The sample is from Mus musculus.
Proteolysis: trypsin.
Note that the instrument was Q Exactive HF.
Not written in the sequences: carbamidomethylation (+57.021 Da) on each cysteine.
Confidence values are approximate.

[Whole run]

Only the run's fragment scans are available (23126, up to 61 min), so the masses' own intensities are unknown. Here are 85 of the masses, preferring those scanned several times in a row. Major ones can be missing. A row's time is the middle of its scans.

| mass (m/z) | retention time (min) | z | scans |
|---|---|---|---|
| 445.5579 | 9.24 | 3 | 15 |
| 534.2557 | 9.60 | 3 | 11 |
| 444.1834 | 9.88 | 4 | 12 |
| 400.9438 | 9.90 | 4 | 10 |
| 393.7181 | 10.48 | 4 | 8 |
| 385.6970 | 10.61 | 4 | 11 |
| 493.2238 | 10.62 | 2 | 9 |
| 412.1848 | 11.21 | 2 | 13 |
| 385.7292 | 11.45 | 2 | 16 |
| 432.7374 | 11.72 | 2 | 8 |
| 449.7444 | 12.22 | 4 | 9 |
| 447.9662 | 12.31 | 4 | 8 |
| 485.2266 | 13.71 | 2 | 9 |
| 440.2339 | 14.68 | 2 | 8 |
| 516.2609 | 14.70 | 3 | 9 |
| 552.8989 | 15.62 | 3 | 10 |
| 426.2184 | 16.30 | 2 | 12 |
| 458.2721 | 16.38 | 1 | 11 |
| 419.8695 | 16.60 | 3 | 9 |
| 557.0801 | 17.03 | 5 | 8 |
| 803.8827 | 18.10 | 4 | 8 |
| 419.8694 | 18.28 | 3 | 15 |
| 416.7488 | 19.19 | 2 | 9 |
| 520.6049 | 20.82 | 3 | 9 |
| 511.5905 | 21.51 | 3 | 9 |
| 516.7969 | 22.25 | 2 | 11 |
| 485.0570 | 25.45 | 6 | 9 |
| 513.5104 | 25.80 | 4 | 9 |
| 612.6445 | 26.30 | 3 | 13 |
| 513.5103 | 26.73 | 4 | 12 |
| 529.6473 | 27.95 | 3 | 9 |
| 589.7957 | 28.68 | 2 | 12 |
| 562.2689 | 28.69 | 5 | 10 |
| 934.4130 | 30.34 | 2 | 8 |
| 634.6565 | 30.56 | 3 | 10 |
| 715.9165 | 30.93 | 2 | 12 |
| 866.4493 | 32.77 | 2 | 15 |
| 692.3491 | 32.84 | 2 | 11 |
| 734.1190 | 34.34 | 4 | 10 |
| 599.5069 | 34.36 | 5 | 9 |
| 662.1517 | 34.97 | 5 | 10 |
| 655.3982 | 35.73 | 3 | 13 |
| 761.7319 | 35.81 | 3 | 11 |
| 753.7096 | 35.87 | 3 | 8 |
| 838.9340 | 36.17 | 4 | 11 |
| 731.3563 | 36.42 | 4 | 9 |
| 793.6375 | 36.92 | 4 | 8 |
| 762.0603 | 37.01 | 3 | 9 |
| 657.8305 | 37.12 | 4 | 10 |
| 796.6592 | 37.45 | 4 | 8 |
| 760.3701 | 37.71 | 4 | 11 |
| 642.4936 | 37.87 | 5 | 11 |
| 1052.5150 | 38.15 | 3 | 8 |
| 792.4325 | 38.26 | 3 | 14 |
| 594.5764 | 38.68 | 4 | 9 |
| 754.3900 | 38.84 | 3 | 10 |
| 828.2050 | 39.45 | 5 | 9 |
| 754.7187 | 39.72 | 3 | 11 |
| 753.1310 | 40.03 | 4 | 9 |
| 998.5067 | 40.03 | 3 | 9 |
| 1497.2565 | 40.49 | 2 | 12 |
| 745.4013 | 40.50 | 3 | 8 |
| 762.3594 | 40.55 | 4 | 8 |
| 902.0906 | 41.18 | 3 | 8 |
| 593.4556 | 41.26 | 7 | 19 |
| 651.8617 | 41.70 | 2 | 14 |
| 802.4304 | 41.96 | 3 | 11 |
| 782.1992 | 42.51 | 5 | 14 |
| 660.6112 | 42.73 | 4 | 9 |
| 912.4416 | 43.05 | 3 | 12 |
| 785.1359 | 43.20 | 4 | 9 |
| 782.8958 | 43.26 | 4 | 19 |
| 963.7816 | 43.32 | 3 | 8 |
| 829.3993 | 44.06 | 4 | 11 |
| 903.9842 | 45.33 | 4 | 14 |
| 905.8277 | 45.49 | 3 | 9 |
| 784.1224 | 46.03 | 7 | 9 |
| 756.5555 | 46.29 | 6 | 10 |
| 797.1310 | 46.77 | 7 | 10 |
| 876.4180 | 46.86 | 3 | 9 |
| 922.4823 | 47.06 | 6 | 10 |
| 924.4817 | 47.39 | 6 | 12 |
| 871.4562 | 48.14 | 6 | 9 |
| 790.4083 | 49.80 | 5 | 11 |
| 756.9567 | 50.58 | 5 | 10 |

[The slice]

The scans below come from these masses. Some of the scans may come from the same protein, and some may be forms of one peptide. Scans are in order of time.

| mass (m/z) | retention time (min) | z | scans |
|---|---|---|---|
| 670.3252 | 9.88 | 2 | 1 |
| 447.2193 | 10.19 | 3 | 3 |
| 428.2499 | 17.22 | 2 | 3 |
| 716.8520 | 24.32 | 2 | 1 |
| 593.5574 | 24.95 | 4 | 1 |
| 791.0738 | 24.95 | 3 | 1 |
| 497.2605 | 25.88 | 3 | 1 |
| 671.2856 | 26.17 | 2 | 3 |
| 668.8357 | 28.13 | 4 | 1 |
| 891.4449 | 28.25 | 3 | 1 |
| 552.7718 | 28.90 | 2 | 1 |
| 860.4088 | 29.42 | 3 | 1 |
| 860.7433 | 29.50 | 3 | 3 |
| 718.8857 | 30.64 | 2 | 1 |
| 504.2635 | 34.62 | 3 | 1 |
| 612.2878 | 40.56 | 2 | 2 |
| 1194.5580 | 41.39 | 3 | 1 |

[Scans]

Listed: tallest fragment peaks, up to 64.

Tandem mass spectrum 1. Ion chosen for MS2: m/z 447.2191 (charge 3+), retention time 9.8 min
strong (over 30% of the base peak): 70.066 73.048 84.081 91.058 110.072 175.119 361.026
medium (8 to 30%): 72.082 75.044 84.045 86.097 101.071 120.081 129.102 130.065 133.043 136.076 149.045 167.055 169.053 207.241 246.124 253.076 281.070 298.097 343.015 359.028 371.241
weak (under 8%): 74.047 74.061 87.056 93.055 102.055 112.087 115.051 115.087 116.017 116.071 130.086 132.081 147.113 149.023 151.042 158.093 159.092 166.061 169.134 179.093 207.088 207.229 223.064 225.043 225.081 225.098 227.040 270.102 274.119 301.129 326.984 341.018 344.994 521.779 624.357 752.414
Sequences that fit:
1) CHSWQNRPVR	90%
Protein: Low affinity immunoglobulin gamma Fc region receptor III-A (Fcgr4, A0A0B4J1G0)
Fragment annotation:
y1 175.119
y3 371.241
y8++ 521.779
b2 298.097
y1-NH3 158.093
y5-NH3 624.357
y6-NH3 752.414
a1 133.043
a2 270.102
imm. P 70.066
imm. V 72.082
imm. Q-NH3 84.045
imm. N 87.056
imm. Q 101.071
imm. H 110.072
imm. R-NH3 112.087
imm. W 159.092

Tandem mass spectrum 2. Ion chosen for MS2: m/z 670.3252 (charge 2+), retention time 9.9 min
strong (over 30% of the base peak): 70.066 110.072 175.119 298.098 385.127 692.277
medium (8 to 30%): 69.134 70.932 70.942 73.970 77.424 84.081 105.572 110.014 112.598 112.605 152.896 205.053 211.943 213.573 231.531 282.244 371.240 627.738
Same neutral mass as scan 1, in a different charge state and at about the same time. Shared peaks include that scan's b2, y1 and y3.
Sequences that fit:
1) CHSWQNRPVR	90%
Protein: Low affinity immunoglobulin gamma Fc region receptor III-A (Fcgr4, A0A0B4J1G0)
Fragment annotation:
y1 175.119
y3 371.240
b2 298.098
b3 385.127
imm. P 70.066
imm. H 110.072

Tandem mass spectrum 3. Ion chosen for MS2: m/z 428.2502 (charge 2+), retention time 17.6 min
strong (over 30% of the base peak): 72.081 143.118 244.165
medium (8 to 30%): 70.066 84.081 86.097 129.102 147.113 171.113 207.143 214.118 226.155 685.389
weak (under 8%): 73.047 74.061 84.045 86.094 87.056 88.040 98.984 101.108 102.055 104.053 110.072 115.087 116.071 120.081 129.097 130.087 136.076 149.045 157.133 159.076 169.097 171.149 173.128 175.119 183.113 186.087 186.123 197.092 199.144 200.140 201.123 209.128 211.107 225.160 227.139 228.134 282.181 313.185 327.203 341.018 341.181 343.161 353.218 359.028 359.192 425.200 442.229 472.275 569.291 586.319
Sequences that fit:
1) AVVNLDPK	99%
Protein: Low affinity immunoglobulin gamma Fc region receptor III-A (Fcgr4, A0A0B4J1G0)
Fragment annotation:
y1 147.113
y2 244.165
y3 359.192
y4 472.275
y5 586.319
y6 685.389
b2 171.113
y1-H2O 129.102
y1-NH3 130.087
y2-H2O 226.155
y2-NH3 227.139
y3-H2O 341.181
y5-NH3 569.291
a2 143.118
int. VV-CO 171.149
int. VN-CO 186.123
int. VV 199.144
int. NL-CO 200.140
int. VN 214.118
int. NL 228.134
int. VVN 313.185
int. VNL 327.203
int. NLD 343.161
int. VNLD 442.229
imm. P 70.066
imm. V 72.081
imm. K-NH3 84.081
imm. L/I 86.097
imm. N 87.056
imm. D 88.040
imm. K 101.108

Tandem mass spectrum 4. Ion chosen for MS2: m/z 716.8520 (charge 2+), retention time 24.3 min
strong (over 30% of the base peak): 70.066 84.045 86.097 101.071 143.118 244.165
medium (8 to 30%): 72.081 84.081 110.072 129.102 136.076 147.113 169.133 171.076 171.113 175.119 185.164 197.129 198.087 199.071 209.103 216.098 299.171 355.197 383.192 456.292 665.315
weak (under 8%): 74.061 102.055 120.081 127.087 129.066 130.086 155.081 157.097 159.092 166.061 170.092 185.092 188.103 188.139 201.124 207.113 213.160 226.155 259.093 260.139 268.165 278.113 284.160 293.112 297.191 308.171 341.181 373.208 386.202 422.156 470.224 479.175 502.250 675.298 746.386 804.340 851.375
Sequences that fit:
1) GLQSPVADYEEPK	99%
Protein: Low affinity immunoglobulin gamma Fc region receptor III-A (Fcgr4, A0A0B4J1G0)
Fragment annotation:
y1 147.113
y2 244.165
y3 373.208
y4 502.250
y5 665.315
y7 851.375
b2 171.113
b3 299.171
b4 386.202
y1-H2O 129.102
y1-NH3 130.086
y2-H2O 226.155
y3-H2O 355.197
a2 143.118
int. SP-CO 157.097
int. PV-CO 169.133
int. SP 185.092
int. QS-CO 188.103
int. PV 197.129
int. QS-H2O 198.087
int. QS 216.098
int. EE 259.093
int. PVA 268.165
int. SPV 284.160
int. YE 293.112
int. PVAD 383.192
int. YEE 422.156
int. ADYE 479.175
int. PVADYE 675.298
imm. P 70.066
imm. V 72.081
imm. E-H2O 84.045
imm. K-NH3 84.081
imm. L/I 86.097
imm. Q 101.071
imm. E 102.055
imm. Y 136.076

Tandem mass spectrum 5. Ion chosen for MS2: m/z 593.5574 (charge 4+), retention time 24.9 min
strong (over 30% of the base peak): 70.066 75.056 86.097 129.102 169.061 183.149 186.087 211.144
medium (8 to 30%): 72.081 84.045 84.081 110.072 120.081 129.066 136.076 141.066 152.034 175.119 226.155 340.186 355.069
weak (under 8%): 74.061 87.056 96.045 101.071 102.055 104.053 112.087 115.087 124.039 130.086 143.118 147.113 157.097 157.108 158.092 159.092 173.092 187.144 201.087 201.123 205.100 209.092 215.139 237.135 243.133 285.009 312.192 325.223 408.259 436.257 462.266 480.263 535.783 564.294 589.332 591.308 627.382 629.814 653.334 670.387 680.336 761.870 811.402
Sequences that fit:
1) GQPLEPKVYTMGPPREELSSR	99%
Fragment annotation:
y1 175.119
y4 462.266
y5 591.308
y9++ 535.783
y10++ 564.294
y11++ 629.814
y12++ 680.336
y13++ 761.870
y14++ 811.402
b2 186.087
y1-H2O 157.108
b2-NH3 169.061
a2 158.092
int. PL-CO 183.149
int. LS 201.123
int. PL 211.144
int. LE-CO 215.139
int. PK 226.155
int. LE 243.133
int. PKV 325.223
int. PLE 340.186
int. PKVYT 589.332
imm. P 70.066
imm. V 72.081
imm. T 74.061
imm. E-H2O 84.045
imm. K-NH3 84.081
imm. L/I 86.097
imm. Q 101.071
imm. E 102.055
imm. M 104.053
imm. R-NH3 112.087
imm. Y 136.076

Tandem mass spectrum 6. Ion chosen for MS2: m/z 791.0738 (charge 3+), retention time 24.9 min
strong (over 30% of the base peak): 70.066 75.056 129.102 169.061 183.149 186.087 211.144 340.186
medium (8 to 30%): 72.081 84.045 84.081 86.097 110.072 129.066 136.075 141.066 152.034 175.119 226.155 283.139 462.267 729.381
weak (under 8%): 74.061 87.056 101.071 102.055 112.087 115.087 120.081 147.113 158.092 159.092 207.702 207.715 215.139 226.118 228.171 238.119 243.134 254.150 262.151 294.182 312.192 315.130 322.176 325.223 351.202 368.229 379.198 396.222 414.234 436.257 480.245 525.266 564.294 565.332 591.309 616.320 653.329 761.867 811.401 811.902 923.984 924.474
The same neutral mass as scan 5, at another charge and at about the same time. Shared peaks include that scan's b2, y1, y4, y5, y10++, y13++ and y14++.
Sequences that fit:
1) GQPLEPKVYTMGPPREELSSR	99%
Fragment annotation:
y1 175.119
y2 262.151
y4 462.267
y5 591.309
y10++ 564.294
y13++ 761.867
y14++ 811.401
y16++ 923.984
y19+++ 729.381
b2 186.087
b3 283.139
b4 396.222
b5 525.266
b2-NH3 169.061
b4-NH3 379.198
a2 158.092
a4 368.229
int. PLE-H2O 322.176
int. PKV 325.223
int. PLE 340.186
int. PLEPK 565.332
imm. P 70.066
imm. V 72.081
imm. T 74.061
imm. E-H2O 84.045
imm. K-NH3 84.081
imm. L/I 86.097
imm. Q 101.071
imm. E 102.055
imm. R-NH3 112.087
imm. Y 136.075
y14++ isotope 811.902

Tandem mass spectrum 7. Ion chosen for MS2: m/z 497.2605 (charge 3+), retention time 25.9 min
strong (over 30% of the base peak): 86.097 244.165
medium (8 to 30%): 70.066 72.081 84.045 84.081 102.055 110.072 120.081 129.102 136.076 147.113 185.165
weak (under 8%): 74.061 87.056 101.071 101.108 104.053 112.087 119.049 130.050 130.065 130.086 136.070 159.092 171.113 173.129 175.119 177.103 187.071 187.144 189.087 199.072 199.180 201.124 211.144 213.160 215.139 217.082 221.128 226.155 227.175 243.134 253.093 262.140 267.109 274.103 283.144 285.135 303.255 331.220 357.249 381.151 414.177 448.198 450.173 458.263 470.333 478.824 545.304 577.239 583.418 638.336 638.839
Sequences that fit:
1) YFHENSELLIPK	99%
Protein: Low affinity immunoglobulin gamma Fc region receptor III-A (Fcgr4, A0A0B4J1G0)
Fragment annotation:
y1 147.113
y1++ 74.061
y2 244.165
y3 357.249
y4 470.333
y5 583.418
b3 448.198
b4 577.239
y1-H2O 129.102
y1-NH3 130.086
y2-H2O 226.155
b6-NH3++ 381.151
a2 283.144
int. SE-CO 189.087
int. SE-H2O 199.072
int. LL-CO 199.180
int. IP 211.144
int. EL-CO 215.139
int. SE 217.082
int. LL 227.175
int. EL 243.134
int. HE 267.109
int. FH 285.135
int. FHE 414.177
imm. P 70.066
imm. E-H2O 84.045
imm. K-NH3 84.081
imm. L/I 86.097
imm. N 87.056
imm. K 101.108
imm. E 102.055
imm. H 110.072
imm. F 120.081
imm. Y 136.076

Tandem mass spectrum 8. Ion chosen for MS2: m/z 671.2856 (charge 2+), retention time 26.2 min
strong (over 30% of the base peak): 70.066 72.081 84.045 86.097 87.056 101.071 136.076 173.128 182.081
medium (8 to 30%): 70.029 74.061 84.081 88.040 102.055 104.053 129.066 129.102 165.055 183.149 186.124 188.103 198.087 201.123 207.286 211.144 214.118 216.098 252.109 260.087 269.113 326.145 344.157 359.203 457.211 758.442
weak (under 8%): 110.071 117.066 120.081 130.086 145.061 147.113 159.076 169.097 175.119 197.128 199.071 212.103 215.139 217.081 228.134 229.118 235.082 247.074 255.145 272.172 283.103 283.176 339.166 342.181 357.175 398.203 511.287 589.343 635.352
Sequences that fit: unidentified

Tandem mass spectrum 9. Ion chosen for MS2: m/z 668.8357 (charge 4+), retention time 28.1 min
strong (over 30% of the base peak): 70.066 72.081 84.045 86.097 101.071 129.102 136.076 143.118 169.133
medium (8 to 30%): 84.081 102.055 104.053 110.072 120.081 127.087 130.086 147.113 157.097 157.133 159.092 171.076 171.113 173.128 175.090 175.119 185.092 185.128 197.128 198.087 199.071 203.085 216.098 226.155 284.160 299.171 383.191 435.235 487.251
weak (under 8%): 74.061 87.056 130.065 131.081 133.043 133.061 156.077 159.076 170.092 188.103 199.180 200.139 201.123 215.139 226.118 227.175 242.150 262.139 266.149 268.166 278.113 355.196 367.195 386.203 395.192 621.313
Against scan 4, this peptide measures about 1239.62 Da heavier. Shared peaks include that scan's b2, b3, b4 and y1.
Sequences that fit:
1) GLQSPVADYEEPKIQWSKEPQDK	90%
Protein: Low affinity immunoglobulin gamma Fc region receptor III-A (Fcgr4, A0A0B4J1G0)
Fragment annotation:
y1 147.113
y1++ 74.061
y2 262.139
y4 487.251
b2 171.113
b3 299.171
b4 386.203
y1-H2O 129.102
y1-NH3 130.086
y10-NH3++ 621.313
a2 143.118
int. SP-CO 157.097
int. PV-CO 169.133
int. SP 185.092
int. QS-CO 188.103
int. PV 197.128
int. QS-H2O 198.087
int. QS 216.098
int. PQ 226.118
int. PK 226.155
int. LQ 242.150
int. SPV-H2O 266.149
int. PVA 268.166
int. SPV 284.160
int. EPK 355.196
int. PVAD 383.191
imm. P 70.066
imm. V 72.081
imm. E-H2O 84.045
imm. K-NH3 84.081
imm. L/I 86.097
imm. Q 101.071
imm. E 102.055
imm. Y 136.076
imm. W 159.092

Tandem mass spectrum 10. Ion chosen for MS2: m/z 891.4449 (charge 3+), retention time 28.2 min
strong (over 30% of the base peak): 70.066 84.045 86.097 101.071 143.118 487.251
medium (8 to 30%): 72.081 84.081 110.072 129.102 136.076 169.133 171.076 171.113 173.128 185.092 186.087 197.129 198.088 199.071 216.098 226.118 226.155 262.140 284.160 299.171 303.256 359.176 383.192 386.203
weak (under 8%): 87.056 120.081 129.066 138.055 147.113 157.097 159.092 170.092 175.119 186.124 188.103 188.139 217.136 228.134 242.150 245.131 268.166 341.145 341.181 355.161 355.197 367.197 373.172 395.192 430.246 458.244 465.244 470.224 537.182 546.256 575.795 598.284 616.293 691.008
The same neutral mass as scan 9, in a different charge state and at about the same time. Shared peaks include that scan's b2, b3, b4, y1, y2 and y4.
Sequences that fit:
1) GLQSPVADYEEPKIQWSKEPQDK	90%
Protein: Low affinity immunoglobulin gamma Fc region receptor III-A (Fcgr4, A0A0B4J1G0)
Fragment annotation:
y1 147.113
y2 262.140
y4 487.251
y5 616.293
b2 171.113
b3 299.171
b4 386.203
y1-H2O 129.102
y3-NH3 373.172
y4-NH3 470.224
y5-H2O 598.284
b5-H2O 465.244
a2 143.118
int. SP-CO 157.097
int. PV-CO 169.133
int. SP 185.092
int. QS-CO 188.103
int. PV 197.129
int. QS-H2O 198.088
int. QS 216.098
int. PQ 226.118
int. PK 226.155
int. LQ 242.150
int. PVA 268.166
int. SPV 284.160
int. PQD 341.145
int. EPQ 355.161
int. EPK 355.197
int. PVAD 383.192
int. DYEE 537.182
int. PVADY 546.256
imm. P 70.066
imm. V 72.081
imm. E-H2O 84.045
imm. K-NH3 84.081
imm. L/I 86.097
imm. Q 101.071
imm. Y 136.076
imm. W 159.092

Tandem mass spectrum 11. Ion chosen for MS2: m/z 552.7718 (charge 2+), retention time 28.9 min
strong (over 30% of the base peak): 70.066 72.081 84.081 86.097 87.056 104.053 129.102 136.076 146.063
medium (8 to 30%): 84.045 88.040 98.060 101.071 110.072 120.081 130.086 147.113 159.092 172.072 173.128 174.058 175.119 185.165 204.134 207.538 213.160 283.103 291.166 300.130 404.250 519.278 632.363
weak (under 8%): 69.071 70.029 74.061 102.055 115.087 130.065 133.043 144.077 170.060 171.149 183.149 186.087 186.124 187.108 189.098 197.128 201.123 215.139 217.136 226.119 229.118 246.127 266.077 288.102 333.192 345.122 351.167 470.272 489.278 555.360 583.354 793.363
Sequences that fit:
1) (+42.01)-MNGQLDLSGK	99%
Protein: TFG protein (Tfg, Q9Z1A1)
Fragment annotation:
y1 147.113
y2 204.134
y3 291.166
y4 404.250
y5 519.278
y6 632.363
b1 174.058
b2 288.102
b3 345.122
y1-H2O 129.102
y1-NH3 130.086
y2-H2O 186.124
y2-NH3 187.108
a1 146.063
int. NGQ 300.130
imm. Q-NH3 84.045
imm. K-NH3 84.081
imm. L/I 86.097
imm. N 87.056
imm. D 88.040
imm. Q 101.071
imm. M 104.053

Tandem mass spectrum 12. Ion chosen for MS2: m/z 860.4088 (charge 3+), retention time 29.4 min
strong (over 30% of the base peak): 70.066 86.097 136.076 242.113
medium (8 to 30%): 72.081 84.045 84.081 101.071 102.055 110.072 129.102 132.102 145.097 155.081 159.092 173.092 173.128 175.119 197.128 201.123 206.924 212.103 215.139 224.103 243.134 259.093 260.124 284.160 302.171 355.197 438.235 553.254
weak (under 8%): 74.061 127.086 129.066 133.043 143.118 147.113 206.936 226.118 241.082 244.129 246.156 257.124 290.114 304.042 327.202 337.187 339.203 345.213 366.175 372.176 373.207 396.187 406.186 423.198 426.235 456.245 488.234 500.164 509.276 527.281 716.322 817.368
Sequences that fit:
1) TSTTVDLKTSLPTEDTATYFCAR picked at isotope +1	65%
Fragment annotation:
y1 175.119
y2 246.156
y3 406.186
y4 553.254
y5 716.322
y6 817.368
a1 74.061
int. TTV-H2O 284.160
int. TTV 302.171
imm. P 70.066
imm. V 72.081
imm. E-H2O 84.045
imm. K-NH3 84.081
imm. L/I 86.097
imm. E 102.055
imm. C(cam) 133.043
imm. Y 136.076

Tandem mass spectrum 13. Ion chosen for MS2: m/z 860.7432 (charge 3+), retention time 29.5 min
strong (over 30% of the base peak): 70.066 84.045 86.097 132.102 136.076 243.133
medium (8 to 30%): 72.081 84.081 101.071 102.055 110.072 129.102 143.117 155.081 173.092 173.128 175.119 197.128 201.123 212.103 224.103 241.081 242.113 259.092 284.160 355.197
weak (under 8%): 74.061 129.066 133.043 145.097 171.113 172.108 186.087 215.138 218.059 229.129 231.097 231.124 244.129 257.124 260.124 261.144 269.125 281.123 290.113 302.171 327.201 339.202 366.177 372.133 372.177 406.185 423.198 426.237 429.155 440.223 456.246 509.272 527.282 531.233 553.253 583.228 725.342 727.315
Sequences that fit:
1) PYECNQCGKAFTDQSQLRIHK	15%
2) TSTTVDLKTSLPTEDTATYFCAR picked at isotope +2	15%
Fragment annotation (best match):
y1++ 74.061
y1-H2O 129.102
imm. P 70.066
imm. E-H2O 84.045
imm. K-NH3 84.081
imm. L/I 86.097
imm. Q 101.071
imm. E 102.055
imm. H 110.072
imm. C(cam) 133.043
imm. Y 136.076

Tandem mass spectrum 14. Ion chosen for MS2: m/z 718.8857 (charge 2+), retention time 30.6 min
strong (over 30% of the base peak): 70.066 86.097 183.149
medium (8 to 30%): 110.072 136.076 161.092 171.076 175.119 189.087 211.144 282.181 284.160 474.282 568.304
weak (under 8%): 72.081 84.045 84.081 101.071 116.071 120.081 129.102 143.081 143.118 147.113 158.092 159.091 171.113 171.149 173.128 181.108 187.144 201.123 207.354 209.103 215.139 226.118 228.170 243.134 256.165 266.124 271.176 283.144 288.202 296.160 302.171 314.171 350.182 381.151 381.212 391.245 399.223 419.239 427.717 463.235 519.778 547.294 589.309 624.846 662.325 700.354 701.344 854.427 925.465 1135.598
Sequences that fit: unknown

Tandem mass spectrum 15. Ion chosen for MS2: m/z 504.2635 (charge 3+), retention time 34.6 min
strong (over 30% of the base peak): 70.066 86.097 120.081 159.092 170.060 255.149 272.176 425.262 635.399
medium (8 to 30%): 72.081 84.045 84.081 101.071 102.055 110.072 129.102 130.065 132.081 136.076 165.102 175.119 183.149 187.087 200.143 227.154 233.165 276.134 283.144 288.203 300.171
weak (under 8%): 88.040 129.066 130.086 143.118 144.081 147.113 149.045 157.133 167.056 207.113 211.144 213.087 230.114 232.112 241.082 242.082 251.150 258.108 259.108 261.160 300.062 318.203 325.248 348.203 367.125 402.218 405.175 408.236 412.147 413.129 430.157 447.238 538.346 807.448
Sequences that fit:
1) WLFQEGDPIHLR	99%
Protein: Low affinity immunoglobulin gamma Fc region receptor III-A (Fcgr4, A0A0B4J1G0)
Fragment annotation:
y1 175.119
y2 288.203
y3 425.262
y4 538.346
y5 635.399
y5++ 318.203
y7 807.448
b2 300.171
b3 447.238
y3-NH3 408.236
a2 272.176
int. PI-CO 183.149
int. PI 211.144
int. DP 213.087
int. QE-CO 230.114
int. LF-CO 233.165
int. IH 251.150
int. QE 258.108
int. LF 261.160
int. FQ 276.134
int. PIH 348.203
int. FQE 405.175
int. QEGD 430.157
imm. P 70.066
imm. E-H2O 84.045
imm. L/I 86.097
imm. D 88.040
imm. Q 101.071
imm. E 102.055
imm. H 110.072
imm. F 120.081
imm. W 159.092

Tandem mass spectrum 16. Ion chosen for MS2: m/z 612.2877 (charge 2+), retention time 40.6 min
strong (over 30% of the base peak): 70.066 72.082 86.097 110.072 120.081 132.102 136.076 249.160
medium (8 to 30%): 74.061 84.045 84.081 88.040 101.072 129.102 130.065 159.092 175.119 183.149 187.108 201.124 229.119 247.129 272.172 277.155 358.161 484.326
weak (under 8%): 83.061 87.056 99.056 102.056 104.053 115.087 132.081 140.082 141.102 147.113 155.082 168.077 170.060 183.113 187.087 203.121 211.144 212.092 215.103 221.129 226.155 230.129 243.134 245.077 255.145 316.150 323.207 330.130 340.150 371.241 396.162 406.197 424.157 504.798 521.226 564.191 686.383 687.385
Sequences that fit: no reliable match

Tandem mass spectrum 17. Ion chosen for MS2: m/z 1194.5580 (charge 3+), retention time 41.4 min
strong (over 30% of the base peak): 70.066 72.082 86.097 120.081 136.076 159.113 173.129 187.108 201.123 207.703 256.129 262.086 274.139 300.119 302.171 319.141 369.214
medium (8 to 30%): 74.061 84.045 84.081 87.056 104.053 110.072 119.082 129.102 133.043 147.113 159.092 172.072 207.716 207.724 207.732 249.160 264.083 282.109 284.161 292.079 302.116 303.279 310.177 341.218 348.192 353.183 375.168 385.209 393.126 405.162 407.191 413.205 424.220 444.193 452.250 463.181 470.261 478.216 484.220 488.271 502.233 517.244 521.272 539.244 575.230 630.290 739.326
Sequences that fit:
1) SVSLTCMINGFYPSDISVEWEKNGKAEDNYK	90%
Fragment annotation:
y1 147.113
y1++ 74.061
y2 310.177
y3 424.220
y4 539.244
y6 739.326
b2 187.108
b3 274.139
b5 488.271
y1-H2O 129.102
y3-NH3 407.191
b3-H2O 256.129
b4-H2O 369.214
b5-H2O 470.261
b6-H2O 630.290
a2 159.113
int. NG 172.072
int. SL-CO 173.129
int. SL 201.123
int. TC 262.086
int. CM-CO 264.083
int. PSD-H2O 282.109
int. SLT-H2O 284.161
int. CM 292.079
int. PSD 300.119
int. SLT 302.171
int. NGF 319.141
int. LTC 375.168
int. TCM 393.126
int. CMI 405.162
int. PSDI 413.205
int. YPSD 463.181
int. SVEW 502.233
imm. P 70.066
imm. V 72.082
imm. E-H2O 84.045
imm. K-NH3 84.081
imm. L/I 86.097
imm. N 87.056
imm. M 104.053
imm. F 120.081
imm. C(cam) 133.043
imm. Y 136.076
imm. W 159.092

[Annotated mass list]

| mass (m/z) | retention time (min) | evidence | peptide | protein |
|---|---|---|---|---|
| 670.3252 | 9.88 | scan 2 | CHSWQNRPVR | Fcgr4 |
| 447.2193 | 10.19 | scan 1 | CHSWQNRPVR | Fcgr4 |
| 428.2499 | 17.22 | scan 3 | AVVNLDPK | Fcgr4 |
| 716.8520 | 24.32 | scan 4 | GLQSPVADYEEPK | Fcgr4 |
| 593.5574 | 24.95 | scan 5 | GQPLEPKVYTMGPPREELSSR | - |
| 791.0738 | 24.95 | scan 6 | GQPLEPKVYTMGPPREELSSR | - |
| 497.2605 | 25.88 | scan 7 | YFHENSELLIPK | Fcgr4 |
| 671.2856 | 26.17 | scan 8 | not assigned | - |
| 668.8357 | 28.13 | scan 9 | GLQSPVADYEEPKIQWSKEPQDK | Fcgr4 |
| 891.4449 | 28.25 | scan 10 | GLQSPVADYEEPKIQWSKEPQDK | Fcgr4 |
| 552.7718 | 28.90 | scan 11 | (+42.01)-MNGQLDLSGK | Tfg |
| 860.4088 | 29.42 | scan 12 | TSTTVDLKTSLPTEDTATYFCAR picked at isotope +1 (uncertain) | - |
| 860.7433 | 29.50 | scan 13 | PYECNQCGKAFTDQSQLRIHK (only a guess) | - |
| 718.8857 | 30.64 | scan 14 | not assigned | - |
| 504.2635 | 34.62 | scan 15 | WLFQEGDPIHLR | Fcgr4 |
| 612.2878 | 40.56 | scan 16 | not assigned | - |
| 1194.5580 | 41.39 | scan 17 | SVSLTCMINGFYPSDISVEWEKNGKAEDNYK | - |

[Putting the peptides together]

- Scans 1, 2, 3, 4, 7, 9, 10 and 15: 6 peptides of Low affinity immunoglobulin gamma Fc region receptor III-A (Fcgr4, A0A0B4J1G0). These scans cover residues 25-32, 115-136, 149-160 and 227-249 of its 249 residues.